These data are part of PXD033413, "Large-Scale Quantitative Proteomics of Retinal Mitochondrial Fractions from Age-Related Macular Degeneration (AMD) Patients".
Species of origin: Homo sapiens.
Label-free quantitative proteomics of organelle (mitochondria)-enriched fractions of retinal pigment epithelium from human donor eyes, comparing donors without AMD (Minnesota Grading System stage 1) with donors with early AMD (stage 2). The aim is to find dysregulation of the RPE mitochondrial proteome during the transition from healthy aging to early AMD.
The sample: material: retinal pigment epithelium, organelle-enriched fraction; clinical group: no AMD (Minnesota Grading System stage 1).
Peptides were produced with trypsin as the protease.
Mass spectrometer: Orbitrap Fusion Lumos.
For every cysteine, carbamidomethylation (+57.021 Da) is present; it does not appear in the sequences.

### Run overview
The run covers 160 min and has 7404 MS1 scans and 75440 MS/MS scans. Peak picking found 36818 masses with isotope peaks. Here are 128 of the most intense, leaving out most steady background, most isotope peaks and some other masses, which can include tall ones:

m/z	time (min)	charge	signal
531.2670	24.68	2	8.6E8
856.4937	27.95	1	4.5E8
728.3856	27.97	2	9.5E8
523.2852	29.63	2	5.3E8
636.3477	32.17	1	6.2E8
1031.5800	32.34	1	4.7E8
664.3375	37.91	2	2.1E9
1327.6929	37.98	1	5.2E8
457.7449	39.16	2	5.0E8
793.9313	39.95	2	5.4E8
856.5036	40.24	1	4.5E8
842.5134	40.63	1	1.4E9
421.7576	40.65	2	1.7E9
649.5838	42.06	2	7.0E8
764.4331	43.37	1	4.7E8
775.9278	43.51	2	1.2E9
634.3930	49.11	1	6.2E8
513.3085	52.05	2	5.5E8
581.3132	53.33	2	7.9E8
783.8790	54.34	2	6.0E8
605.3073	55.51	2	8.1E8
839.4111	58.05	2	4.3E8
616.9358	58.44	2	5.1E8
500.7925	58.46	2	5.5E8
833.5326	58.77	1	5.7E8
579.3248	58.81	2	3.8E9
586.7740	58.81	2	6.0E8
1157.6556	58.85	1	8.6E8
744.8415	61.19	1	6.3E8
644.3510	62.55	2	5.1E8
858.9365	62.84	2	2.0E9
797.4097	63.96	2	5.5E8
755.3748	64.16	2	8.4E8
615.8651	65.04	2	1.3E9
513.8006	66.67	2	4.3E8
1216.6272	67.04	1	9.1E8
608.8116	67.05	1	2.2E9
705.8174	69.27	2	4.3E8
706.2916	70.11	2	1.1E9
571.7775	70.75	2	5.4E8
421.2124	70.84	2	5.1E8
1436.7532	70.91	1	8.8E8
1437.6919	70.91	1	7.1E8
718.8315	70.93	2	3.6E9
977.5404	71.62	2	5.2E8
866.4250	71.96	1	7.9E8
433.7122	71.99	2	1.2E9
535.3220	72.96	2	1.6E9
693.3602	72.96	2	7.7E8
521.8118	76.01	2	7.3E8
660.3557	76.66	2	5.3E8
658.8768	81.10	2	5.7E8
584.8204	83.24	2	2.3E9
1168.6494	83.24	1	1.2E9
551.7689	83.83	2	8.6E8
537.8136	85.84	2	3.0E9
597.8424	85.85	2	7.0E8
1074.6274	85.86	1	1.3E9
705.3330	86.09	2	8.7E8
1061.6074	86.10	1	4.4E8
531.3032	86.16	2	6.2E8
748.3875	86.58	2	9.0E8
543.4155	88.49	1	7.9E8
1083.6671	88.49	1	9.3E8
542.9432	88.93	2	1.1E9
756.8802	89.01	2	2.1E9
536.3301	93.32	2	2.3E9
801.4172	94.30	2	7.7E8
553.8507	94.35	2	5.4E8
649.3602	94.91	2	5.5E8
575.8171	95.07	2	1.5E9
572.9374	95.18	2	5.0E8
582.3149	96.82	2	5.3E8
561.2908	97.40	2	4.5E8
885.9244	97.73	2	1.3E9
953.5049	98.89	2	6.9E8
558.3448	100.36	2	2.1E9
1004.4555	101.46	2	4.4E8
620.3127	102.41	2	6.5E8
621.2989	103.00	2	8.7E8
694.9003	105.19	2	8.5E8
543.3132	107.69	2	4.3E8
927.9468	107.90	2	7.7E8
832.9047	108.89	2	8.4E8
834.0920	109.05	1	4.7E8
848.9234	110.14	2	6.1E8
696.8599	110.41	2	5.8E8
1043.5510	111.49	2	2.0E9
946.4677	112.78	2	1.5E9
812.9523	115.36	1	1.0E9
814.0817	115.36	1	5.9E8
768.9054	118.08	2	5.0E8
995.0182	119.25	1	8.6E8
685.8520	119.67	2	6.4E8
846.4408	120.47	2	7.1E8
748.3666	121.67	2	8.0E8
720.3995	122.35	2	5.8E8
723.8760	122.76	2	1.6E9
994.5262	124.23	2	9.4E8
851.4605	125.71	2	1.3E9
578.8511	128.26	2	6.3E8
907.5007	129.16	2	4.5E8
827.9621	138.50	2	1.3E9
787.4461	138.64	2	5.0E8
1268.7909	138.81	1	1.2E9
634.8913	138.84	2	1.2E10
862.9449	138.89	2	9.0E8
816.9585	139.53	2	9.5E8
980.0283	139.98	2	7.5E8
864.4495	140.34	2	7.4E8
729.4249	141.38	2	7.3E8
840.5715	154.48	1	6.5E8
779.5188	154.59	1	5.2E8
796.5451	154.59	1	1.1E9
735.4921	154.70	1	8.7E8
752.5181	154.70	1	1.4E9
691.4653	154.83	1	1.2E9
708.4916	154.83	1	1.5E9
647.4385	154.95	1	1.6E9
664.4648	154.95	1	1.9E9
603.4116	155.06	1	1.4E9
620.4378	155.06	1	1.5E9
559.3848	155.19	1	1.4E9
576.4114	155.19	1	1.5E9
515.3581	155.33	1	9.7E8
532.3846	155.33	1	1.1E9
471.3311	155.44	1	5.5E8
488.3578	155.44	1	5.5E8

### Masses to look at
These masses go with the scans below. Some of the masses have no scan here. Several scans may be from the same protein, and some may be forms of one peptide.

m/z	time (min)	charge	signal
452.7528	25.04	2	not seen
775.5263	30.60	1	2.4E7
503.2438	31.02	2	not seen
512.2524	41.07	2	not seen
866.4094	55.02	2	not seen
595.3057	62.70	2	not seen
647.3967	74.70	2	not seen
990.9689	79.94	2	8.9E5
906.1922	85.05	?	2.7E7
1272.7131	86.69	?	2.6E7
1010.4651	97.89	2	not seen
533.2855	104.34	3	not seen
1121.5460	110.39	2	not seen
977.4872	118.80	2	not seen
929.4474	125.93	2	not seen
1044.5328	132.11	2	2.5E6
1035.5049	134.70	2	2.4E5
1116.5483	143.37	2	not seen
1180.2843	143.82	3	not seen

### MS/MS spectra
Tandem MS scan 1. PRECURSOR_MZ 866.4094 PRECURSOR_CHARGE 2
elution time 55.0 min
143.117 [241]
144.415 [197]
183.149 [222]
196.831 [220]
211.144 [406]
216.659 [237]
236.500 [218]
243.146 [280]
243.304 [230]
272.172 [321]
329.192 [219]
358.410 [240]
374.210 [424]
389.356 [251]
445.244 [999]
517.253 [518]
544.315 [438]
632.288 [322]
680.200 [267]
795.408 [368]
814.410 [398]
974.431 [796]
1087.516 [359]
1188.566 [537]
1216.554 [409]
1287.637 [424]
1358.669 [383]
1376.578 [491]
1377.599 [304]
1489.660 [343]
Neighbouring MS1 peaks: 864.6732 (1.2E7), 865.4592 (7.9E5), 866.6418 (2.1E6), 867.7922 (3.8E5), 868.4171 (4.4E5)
Peaks accounted for: 272.17 = y2 +PR; 517.25 = y4 +NM; 632.29 = y5 +D; 974.43 = y8 +NIN(+0.98); 1087.52 = y9 +I; 1216.55 = y10 +E; 1376.58 = y11 +C; 1489.66 = y12 +L; 243.15 = b2 +KN
Suggested sequence: KNLCEININ(+0.98)DNMPR
Assignment confidence: highly likely
Other candidates: KNLCEIN(+0.98)INDNMPR, less likely
From: WD repeat-containing protein 91 (WDR91, A4D1P6)

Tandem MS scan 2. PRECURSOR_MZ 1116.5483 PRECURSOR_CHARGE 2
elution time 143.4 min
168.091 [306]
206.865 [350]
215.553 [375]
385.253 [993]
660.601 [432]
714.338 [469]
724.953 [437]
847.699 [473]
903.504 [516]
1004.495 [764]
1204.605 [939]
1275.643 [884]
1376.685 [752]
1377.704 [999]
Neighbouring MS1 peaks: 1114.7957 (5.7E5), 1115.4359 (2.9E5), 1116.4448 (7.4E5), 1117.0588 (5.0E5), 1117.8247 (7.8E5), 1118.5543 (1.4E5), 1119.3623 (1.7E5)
Peaks accounted for: 385.25 = y3 +PLR; 903.50 = y8; 1204.61 = y10 +WD; 1275.64 = y11 +A; 1376.69 = y12 +T
Suggested sequence: QPPPCYLTAWDGSNFLPLR
Assignment confidence: highly likely
Other candidates: none found
From: Guanine nucleotide-exchange factor SEC12 (PREB, Q9HCU5)

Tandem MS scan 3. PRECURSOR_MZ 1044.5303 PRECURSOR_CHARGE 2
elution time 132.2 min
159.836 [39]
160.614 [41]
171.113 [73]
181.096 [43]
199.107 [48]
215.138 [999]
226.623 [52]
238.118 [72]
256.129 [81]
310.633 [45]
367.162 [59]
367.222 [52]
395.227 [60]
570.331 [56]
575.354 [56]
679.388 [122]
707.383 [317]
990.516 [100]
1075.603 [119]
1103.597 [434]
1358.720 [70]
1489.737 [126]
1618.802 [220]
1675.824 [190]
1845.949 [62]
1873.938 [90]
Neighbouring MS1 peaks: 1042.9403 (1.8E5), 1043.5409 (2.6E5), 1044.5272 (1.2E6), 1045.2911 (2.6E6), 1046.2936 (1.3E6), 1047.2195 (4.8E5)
Peaks accounted for: 215.14 = y2 +PV; 707.38 = b7; 990.52 = b9 +PW; 1103.60 = b10 +L; 1358.72 = b13 +PSA; 1618.80 = b15 +ME; 1675.82 = b16 +G; 1873.94 = b18 +PT; 395.23 = y4-H2O; 679.39 = a7; 1075.60 = a10; 171.11 = int. LG; 181.10 = int. PT-H2O; 199.11 = int. PT; 238.12 = int. PSA-H2O; 256.13 = int. PSA
Suggested sequence: SAQLGLHPWLPSAMEGPTPV
Assignment confidence: highly likely
Other candidates: none found
From: NADH-ubiquinone oxidoreductase chain 5 (MT-ND5, P03915)

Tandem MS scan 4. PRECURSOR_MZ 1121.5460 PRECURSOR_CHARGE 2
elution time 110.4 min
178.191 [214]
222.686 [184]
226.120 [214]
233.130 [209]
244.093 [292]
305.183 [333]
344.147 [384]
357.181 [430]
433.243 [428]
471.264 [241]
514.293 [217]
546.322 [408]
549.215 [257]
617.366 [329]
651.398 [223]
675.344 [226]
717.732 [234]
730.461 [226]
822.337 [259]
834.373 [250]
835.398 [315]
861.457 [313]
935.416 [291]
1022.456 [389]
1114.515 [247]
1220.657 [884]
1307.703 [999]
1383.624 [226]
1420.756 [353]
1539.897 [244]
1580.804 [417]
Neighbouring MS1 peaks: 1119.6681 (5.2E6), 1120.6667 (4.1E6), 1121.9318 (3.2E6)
Peaks accounted for: 305.18 = y3 +TGK; 433.24 = y4 +Q; 546.32 = y5 +L; 617.37 = y6 +A; 1220.66 = y11; 1307.70 = y12 +S; 1580.80 = y14 +CL; 549.22 = b4; 822.34 = b6 +LC; 935.42 = b7 +L; 1022.46 = b8 +S; 1383.62 = b11 +PTY; 233.13 = a2; 226.12 = int. PQ
Suggested sequence: YPQCLCLSPTYELALQTGK
Assignment confidence: almost certain
Other candidates: none found
From: ATP-dependent RNA helicase DDX19A (DDX19A, Q9NUU7) (or a close relative)

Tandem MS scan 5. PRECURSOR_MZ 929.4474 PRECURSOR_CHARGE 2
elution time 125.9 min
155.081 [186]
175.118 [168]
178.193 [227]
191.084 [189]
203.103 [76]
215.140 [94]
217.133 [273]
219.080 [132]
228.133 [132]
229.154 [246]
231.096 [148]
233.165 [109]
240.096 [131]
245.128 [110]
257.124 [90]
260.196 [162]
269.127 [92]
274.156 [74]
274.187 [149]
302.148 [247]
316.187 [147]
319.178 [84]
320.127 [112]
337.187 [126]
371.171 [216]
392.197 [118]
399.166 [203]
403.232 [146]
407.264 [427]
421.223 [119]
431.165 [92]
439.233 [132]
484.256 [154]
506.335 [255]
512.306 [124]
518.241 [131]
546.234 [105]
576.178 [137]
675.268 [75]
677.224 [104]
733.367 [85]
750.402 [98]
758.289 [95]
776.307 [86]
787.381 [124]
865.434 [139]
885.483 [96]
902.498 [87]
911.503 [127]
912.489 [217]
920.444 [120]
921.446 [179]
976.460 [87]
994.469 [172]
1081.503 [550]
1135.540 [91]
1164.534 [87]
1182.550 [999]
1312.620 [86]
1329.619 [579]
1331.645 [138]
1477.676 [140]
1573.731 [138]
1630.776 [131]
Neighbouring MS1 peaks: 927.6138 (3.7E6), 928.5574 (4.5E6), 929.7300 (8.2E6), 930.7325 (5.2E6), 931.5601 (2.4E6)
Peaks accounted for: 260.20 = y2 +LK; 407.26 = y3 +F; 506.34 = y4 +V; 750.40 = y6 +ED; 865.43 = y7 +D; 994.47 = y8 +E; 1081.50 = y9 +S; 1182.55 = y10 +T; 1329.62 = y11 +F; 1573.73 = y13 +PF; 787.38 = y13(2+); 1630.78 = y14 +G; 228.13 = b2 +LN; 733.37 = y6-NH3; 1164.53 = y10-H2O; 920.44 = parent-H2O(2+); 155.08 = int. GP; 217.13 = int. PF-CO; 245.13 = int. PF; 302.15 = int. GPF; 392.20 = int. PFF
Suggested sequence: LNGPFFTSEDEDVFLK
Assignment confidence: almost certain
Other candidates: none found
From: Rod cGMP-specific 3',5'-cyclic phosphodiesterase subunit beta (PDE6B, P35913)

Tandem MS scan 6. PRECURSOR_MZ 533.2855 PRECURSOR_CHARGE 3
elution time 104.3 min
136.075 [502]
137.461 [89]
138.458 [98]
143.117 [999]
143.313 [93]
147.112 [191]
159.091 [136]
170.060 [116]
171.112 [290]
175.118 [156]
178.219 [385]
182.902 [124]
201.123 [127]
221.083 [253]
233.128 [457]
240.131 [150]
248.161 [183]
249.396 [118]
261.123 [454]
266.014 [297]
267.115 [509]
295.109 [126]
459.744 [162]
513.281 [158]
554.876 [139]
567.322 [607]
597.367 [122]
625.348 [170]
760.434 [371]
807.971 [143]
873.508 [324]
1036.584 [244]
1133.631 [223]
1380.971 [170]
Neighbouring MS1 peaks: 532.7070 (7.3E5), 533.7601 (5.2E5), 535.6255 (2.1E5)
Peaks accounted for: 147.11 = y1 +K; 248.16 = y2 +T; 597.37 = y5 +HVL; 760.43 = y6 +Y; 873.51 = y7 +I; 1036.58 = y8 +Y; 1133.63 = y9 +P; 567.32 = y9(2+); 171.11 = b2 +GL; 143.12 = a2; 233.13 = int. YP-CO; 261.12 = int. YP; 267.12 = int. MY-CO; 295.11 = int. MY; 513.28 = int. IYHV; 136.08 = immonium Y
Suggested sequence: GLMYPYIYHVLTK
Assignment confidence: almost certain
Other candidates: none found
From: Constitutive coactivator of PPAR-gamma-like protein 2 (FAM120C, Q9NX05)

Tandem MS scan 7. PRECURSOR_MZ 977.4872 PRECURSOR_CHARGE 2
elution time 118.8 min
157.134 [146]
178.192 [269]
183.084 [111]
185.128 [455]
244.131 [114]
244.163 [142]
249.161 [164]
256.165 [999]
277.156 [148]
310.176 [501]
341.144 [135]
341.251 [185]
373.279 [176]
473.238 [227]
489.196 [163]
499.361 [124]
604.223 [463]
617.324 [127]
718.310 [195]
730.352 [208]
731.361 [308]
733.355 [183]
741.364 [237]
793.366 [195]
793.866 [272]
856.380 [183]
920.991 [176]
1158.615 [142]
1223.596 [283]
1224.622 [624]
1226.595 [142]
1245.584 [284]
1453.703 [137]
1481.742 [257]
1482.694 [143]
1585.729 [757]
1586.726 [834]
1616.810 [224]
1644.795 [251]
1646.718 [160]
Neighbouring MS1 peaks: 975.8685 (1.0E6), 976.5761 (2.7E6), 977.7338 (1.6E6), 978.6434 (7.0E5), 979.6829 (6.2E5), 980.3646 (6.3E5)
Peaks accounted for: 310.18 = y2 +YK; 473.24 = y3 +Y; 730.35 = y5 +WA; 1223.60 = y10; 1585.73 = y13 +PE(+21.98)N; 793.37 = y13(2+); 185.13 = b2 +LA; 256.17 = b3 +A; 617.32 = b6 +LPE(+21.98); 731.36 = b7 +N; 1224.62 = b12; 1481.74 = b14 +WA; 1644.80 = b15 +Y; 157.13 = a2; 1616.81 = a15; 793.87 = y13(2+) isotope; 1586.73 = y13 isotope
Suggested sequence: LAALPENPPAIDWAYYK and a sodium ion in place of a proton (+21.982 Da), position not fixed by the fragments
Assignment confidence: highly likely
Other candidates: none found
From: ATP synthase peripheral stalk subunit d, mitochondrial (ATP5PD, O75947)

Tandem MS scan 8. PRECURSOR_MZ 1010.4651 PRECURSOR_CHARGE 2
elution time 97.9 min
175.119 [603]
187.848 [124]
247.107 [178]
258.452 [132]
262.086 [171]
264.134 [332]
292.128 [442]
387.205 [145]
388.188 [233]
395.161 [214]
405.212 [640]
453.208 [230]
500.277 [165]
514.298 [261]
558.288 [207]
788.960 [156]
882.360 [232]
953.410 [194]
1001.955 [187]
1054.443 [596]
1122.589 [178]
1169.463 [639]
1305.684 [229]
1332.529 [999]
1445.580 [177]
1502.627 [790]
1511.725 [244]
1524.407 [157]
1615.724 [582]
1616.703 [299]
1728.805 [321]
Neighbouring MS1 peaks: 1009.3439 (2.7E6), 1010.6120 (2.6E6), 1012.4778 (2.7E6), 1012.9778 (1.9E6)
Peaks accounted for: 175.12 = y1 +R; 453.21 = y3 +YD; 882.36 = y7; 1054.44 = y9 +TA; 1169.46 = y10 +D; 1332.53 = y11 +Y; 1502.63 = y13 +GL; 1615.72 = y14 +L; 1728.81 = y15 +L; 292.13 = b2 +QY; 405.21 = b3 +L; 387.21 = b3-H2O; 388.19 = b3-NH3; 558.29 = b5-NH3; 264.13 = a2; 1001.96 = parent-NH3(2+)
Suggested sequence: QYLLGLYDTAGQEDYDR
Assignment confidence: almost certain
Other candidates: none found
From: Rho-related GTP-binding protein RhoQ (RHOQ, P17081)

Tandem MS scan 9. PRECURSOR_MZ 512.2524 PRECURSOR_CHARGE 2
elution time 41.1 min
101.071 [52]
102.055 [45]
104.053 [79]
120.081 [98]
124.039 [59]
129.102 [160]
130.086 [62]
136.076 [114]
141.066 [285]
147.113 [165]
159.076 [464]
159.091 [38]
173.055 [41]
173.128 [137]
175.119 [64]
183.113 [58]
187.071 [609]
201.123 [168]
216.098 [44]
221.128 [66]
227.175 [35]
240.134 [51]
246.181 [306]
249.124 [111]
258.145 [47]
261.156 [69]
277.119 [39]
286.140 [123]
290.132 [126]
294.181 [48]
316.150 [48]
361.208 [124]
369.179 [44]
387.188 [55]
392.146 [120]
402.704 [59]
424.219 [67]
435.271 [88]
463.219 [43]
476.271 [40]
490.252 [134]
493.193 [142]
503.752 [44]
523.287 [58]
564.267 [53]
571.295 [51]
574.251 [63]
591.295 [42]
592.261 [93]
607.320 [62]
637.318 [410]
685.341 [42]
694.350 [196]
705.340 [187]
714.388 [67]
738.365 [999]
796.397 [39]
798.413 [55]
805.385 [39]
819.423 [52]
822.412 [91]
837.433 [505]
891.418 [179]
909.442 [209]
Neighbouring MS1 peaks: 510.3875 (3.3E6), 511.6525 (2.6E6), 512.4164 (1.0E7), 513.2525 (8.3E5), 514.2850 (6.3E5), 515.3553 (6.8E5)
Peaks accounted for: 147.11 = y1 +K; 246.18 = y2 +V; 361.21 = y3 +D; 490.25 = y4 +E; 637.32 = y5 +F; 738.37 = y6 +T; 837.43 = y7 +V; 187.07 = b2 +GE; 286.14 = b3 +V; 387.19 = b4 +T; 129.10 = y1-H2O; 130.09 = y1-NH3; 819.42 = y7-H2O; 369.18 = b4-H2O; 159.08 = a2; 258.15 = a3; 221.13 = int. TF-CO; 249.12 = int. TF; 277.12 = int. FE; 392.15 = int. FED; 493.19 = int. TFED; 102.06 = immonium E; 120.08 = immonium F
Suggested sequence: GEVTFEDVK
Assignment confidence: almost certain
Other candidates: none found
From: Electrogenic aspartate/glutamate antiporter SLC25A13, mitochondrial (SLC25A13, Q9UJS0)
Probably co-isolated: ISQSGDFLR/2 at m/z 511.77, with 175.12 = y1; 201.12 = b2; 435.27 = y3; 607.32 = y5; 694.35 = y6; 822.41 = y7; 909.44 = y8

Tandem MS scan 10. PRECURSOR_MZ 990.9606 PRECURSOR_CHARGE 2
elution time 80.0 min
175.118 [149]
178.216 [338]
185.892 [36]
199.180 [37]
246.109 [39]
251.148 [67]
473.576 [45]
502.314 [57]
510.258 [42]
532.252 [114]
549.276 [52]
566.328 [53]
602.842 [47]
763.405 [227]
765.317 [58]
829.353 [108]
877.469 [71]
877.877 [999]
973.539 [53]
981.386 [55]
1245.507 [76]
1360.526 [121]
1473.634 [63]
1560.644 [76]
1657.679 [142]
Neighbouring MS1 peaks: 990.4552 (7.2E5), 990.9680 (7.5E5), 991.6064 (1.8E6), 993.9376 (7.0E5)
Peaks accounted for: 175.12 = y1 +R; 765.32 = y6; 981.39 = y8 +SE; 1245.51 = y10 +TY; 1360.53 = y11 +D; 1560.64 = y13 +SL; 1657.68 = y14 +P; 829.35 = y14(2+); 877.88 = y15(2+) +P; 199.18 = a2; 510.26 = int. PPSLD
Suggested sequence: LLPPSLDTYSECSEVDR
Assignment confidence: almost certain
Other candidates: none found
From: Protocadherin-18 (PCDH18, Q9HCL0)

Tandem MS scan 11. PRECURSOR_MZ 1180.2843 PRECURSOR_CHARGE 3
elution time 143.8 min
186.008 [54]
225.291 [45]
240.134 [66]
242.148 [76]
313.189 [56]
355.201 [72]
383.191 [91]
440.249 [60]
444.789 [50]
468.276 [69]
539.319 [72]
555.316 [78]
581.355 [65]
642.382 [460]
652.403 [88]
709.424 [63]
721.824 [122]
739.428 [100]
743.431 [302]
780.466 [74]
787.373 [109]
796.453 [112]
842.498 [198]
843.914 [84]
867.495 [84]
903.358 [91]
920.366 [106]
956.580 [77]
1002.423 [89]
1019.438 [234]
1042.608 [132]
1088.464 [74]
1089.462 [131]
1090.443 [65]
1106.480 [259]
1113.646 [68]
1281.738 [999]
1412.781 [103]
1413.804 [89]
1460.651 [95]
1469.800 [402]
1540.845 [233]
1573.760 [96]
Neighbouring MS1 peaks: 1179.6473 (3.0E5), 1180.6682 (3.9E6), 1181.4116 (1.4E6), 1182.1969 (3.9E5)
Peaks accounted for: 642.38 = y6; 743.43 = y7 +T; 842.50 = y8 +V; 1042.61 = y10 +SL; 1113.65 = y11 +A; 1281.74 = y13 +PA; 1412.78 = y14 +M; 1469.80 = y15 +G; 1540.85 = y16 +A; 920.37 = b9; 1019.44 = b10 +V; 1106.48 = b11 +S; 1460.65 = b15; 1573.76 = b16 +L; 903.36 = b9-NH3; 1002.42 = b10-NH3; 1088.46 = b11-H2O; 1089.46 = b11-NH3; 240.13 = int. PAA; 242.15 = int. LAG; 313.19 = int. LAGA; 383.19 = int. PADV; 440.25 = int. PAASL; 539.32 = int. PAASLV
Suggested sequence: ASFANEDGQVSPGSLLLAGAIAGMPAASLVTPADVIK
Assignment confidence: highly likely
Other candidates: none found
From: Electrogenic aspartate/glutamate antiporter SLC25A13, mitochondrial (SLC25A13, Q9UJS0)

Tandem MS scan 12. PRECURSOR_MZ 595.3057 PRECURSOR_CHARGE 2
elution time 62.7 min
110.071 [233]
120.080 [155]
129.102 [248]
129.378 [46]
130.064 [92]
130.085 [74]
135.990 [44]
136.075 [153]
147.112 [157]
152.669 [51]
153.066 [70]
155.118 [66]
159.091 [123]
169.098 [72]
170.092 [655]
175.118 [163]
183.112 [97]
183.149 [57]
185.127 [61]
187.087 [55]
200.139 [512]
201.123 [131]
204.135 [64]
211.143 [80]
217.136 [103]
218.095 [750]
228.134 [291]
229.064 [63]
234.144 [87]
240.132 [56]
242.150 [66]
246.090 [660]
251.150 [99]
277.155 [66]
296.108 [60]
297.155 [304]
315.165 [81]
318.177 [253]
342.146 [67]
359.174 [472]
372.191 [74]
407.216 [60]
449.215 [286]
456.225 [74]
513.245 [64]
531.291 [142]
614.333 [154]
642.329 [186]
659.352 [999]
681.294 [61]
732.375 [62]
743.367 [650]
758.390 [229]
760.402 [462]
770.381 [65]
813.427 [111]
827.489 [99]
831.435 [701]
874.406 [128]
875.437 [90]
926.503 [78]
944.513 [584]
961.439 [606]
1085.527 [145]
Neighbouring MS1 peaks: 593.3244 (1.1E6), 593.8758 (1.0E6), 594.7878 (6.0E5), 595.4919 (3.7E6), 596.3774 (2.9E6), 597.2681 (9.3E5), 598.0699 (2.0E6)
Peaks accounted for: 147.11 = y1 +K; 204.14 = y2 +G; 318.18 = y3 +N; 449.22 = y4 +M; 659.35 = y6 +PI; 760.40 = y7 +T; 831.44 = y8 +A; 944.51 = y9 +L; 246.09 = b2 +NM; 359.17 = b3 +L; 129.10 = y1-H2O; 130.09 = y1-NH3; 642.33 = y6-NH3; 743.37 = y7-NH3; 372.19 = y7-NH3(2+); 813.43 = y8-H2O; 407.22 = y8-H2O(2+); 926.50 = y9-H2O; 229.06 = b2-NH3; 342.15 = b3-NH3; 513.25 = b5-H2O; 218.10 = a2; 183.15 = int. PI-CO; 185.13 = int. LA; 211.14 = int. PI; 456.23 = int. PIMN
Suggested sequence: NMLATPIMNGK
Assignment confidence: almost certain
Other candidates: none found
From: Rod cGMP-specific 3',5'-cyclic phosphodiesterase subunit beta (PDE6B, P35913)
Probably co-isolated: NLSMPDLENR/2 at m/z 594.79, with 175.12 = y1; 228.13 = b2; 315.17 = b3; 531.29 = y4; 874.41 = y7; 961.44 = y8

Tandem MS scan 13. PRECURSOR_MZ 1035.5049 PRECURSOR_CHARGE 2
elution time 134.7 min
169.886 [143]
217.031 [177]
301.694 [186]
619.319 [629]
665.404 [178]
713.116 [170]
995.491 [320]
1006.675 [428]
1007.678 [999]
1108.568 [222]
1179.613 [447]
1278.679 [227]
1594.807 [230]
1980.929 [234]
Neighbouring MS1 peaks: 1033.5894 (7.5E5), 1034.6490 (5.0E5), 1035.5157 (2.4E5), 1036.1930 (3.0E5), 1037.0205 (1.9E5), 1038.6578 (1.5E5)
Peaks accounted for: 619.32 = y5; 995.49 = y8 +NYV; 1108.57 = y9 +L; 1179.61 = y10 +A; 1278.68 = y11 +V
Suggested sequence: YNQAEWVALNYVPFAER
Assignment confidence: highly likely
Other candidates: none found
From: a variant or close relative of Protein MON2 homolog (MON2, Q7Z3U7)

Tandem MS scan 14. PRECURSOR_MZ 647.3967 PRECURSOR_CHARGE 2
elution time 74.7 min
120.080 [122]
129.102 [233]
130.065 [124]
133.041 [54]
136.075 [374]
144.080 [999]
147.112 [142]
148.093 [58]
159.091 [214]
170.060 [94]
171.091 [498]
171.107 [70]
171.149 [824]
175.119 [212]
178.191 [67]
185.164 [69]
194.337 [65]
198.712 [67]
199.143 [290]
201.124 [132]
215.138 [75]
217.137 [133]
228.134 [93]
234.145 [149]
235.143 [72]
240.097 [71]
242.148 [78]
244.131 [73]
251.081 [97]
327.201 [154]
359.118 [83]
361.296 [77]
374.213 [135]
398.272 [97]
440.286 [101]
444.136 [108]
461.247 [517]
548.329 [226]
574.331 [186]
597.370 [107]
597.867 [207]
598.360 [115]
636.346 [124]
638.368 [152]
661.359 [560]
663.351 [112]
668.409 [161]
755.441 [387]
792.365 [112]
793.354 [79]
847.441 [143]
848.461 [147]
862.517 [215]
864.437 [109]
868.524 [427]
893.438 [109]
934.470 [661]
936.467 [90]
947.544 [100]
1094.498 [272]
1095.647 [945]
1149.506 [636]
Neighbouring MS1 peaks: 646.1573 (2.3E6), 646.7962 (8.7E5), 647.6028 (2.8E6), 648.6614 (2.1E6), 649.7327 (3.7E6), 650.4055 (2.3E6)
Peaks accounted for: 147.11 = y1 +K; 234.15 = y2 +S; 597.37 = y5 +HLL; 668.41 = y6 +A; 755.44 = y7 +S; 868.52 = y8 +L; 1095.65 = y11 +GGL; 548.33 = y11(2+); 597.87 = y12(2+) +V; 199.14 = b2 +VV; 129.10 = y1-H2O; 171.15 = a2; 228.13 = int. GGL; 327.20 = int. VGGL
Suggested sequence: VVGGLLSAHLLSK
Assignment confidence: almost certain
Other candidates: none found
From: ER degradation-enhancing alpha-mannosidase-like protein 2 (EDEM2, Q9BV94)

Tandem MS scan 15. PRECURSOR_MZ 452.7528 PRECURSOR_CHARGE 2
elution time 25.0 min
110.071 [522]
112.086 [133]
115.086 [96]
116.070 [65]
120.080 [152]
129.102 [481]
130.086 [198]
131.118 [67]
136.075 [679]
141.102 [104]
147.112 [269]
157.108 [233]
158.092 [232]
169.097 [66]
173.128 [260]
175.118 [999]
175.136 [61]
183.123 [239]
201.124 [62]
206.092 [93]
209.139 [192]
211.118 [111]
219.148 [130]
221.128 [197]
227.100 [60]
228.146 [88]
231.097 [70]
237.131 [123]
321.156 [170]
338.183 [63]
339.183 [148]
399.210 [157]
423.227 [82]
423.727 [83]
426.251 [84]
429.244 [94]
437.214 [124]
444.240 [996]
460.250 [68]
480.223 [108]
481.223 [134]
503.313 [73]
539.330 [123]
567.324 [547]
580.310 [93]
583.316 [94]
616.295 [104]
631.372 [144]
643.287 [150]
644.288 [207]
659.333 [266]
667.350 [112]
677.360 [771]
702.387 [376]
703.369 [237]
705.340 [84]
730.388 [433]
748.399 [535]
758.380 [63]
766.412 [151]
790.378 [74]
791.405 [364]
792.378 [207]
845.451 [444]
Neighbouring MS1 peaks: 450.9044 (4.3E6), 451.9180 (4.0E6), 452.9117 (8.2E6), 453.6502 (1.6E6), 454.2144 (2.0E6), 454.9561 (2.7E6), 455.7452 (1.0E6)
Peaks accounted for: 175.12 = y1 +R; 338.18 = y2 +Y; 580.31 = y4 +EL; 677.36 = y5 +P; 339.18 = y5(2+); 748.40 = y6 +A; 228.15 = b2 +RA; 567.32 = b5 +PEL; 730.39 = b6 +Y; 157.11 = y1-H2O; 158.09 = y1-NH3; 321.16 = y2-NH3; 211.12 = b2-NH3; 437.21 = b4-NH3; 539.33 = a5; 444.24 = parent-NH3(2+); 141.10 = int. AP-CO; 169.10 = int. AP; 227.10 = int. PE; 112.09 = immonium R-NH3; 136.08 = immonium Y
Suggested sequence: RAPELYR
Assignment confidence: almost certain
Other candidates: none found
From: Guanine nucleotide-exchange factor SEC12 (PREB, Q9HCU5)

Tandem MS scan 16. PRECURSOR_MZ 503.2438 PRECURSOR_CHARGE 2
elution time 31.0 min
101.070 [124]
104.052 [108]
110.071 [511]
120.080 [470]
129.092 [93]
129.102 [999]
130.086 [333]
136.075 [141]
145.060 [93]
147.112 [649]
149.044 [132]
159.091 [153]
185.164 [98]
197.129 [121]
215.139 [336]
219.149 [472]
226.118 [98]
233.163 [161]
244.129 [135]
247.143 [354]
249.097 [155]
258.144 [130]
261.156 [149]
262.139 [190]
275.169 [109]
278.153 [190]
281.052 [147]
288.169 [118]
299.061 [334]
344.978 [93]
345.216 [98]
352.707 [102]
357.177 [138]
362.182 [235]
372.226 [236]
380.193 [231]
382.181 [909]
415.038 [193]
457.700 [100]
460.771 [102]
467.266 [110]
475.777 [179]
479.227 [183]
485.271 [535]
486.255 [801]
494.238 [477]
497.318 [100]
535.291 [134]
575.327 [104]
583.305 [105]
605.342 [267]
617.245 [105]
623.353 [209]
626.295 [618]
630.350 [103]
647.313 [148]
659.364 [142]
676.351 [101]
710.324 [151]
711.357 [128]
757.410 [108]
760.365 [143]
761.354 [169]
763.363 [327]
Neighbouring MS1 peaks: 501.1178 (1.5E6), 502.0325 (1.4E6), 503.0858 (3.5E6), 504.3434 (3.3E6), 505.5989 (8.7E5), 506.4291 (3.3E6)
Peaks accounted for: 147.11 = y1 +K; 278.15 = y2 +M; 479.23 = y4 +SN; 626.30 = y5 +F; 763.36 = y6 +H; 382.18 = y6(2+); 380.19 = b3 +ELH; 129.10 = y1-H2O; 130.09 = y1-NH3; 362.18 = b3-H2O; 710.32 = b6-H2O; 215.14 = a2; 494.24 = parent-H2O(2+); 104.05 = immonium M; 110.07 = immonium H; 120.08 = immonium F
Suggested sequence: ELHFSNMK
Assignment confidence: almost certain
Other candidates: none found
From: Pleckstrin homology-like domain family A member 1 (PHLDA1, Q8WV24)

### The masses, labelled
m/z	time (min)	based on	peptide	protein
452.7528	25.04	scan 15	RAPELYR	PREB
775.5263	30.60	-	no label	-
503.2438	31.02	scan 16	ELHFSNMK	PHLDA1
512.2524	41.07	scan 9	GEVTFEDVK	SLC25A13
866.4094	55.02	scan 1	KNLCEININ(+0.98)DNMPR (site uncertain)	WDR91
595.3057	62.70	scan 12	NMLATPIMNGK	PDE6B
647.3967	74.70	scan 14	VVGGLLSAHLLSK	EDEM2
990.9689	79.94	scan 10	LLPPSLDTYSECSEVDR	PCDH18
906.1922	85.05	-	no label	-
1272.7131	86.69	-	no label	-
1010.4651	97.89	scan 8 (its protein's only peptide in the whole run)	QYLLGLYDTAGQEDYDR	RHOQ (rests on one peptide)
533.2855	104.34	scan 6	GLMYPYIYHVLTK	FAM120C
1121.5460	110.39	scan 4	YPQCLCLSPTYELALQTGK	DDX19A (or a close relative)
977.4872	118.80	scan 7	LAALPENPPAIDWAYYK with a sodium ion in place of a proton (+21.982 Da); the site is not settled	ATP5PD
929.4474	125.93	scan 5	LNGPFFTSEDEDVFLK	PDE6B
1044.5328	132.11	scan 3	SAQLGLHPWLPSAMEGPTPV	MT-ND5
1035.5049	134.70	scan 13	YNQAEWVALNYVPFAER	a variant or close relative of MON2
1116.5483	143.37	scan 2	QPPPCYLTAWDGSNFLPLR	PREB
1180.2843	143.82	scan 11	ASFANEDGQVSPGSLLLAGAIAGMPAASLVTPADVIK	SLC25A13

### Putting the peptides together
- Scans 2 and 15: 2 peptides of Guanine nucleotide-exchange factor SEC12 (PREB, Q9HCU5). These scans cover residues 5-11 and 276-294 of its 417 residues.
- Scans 5 and 12: 2 peptides of Rod cGMP-specific 3',5'-cyclic phosphodiesterase subunit beta (PDE6B, P35913). These scans cover residues 174-184 and 196-211 of its 854 residues.
- Scans 9 and 11: 2 peptides of Electrogenic aspartate/glutamate antiporter SLC25A13, mitochondrial (SLC25A13, Q9UJS0). These scans cover residues 105-113 and 509-545 of its 675 residues.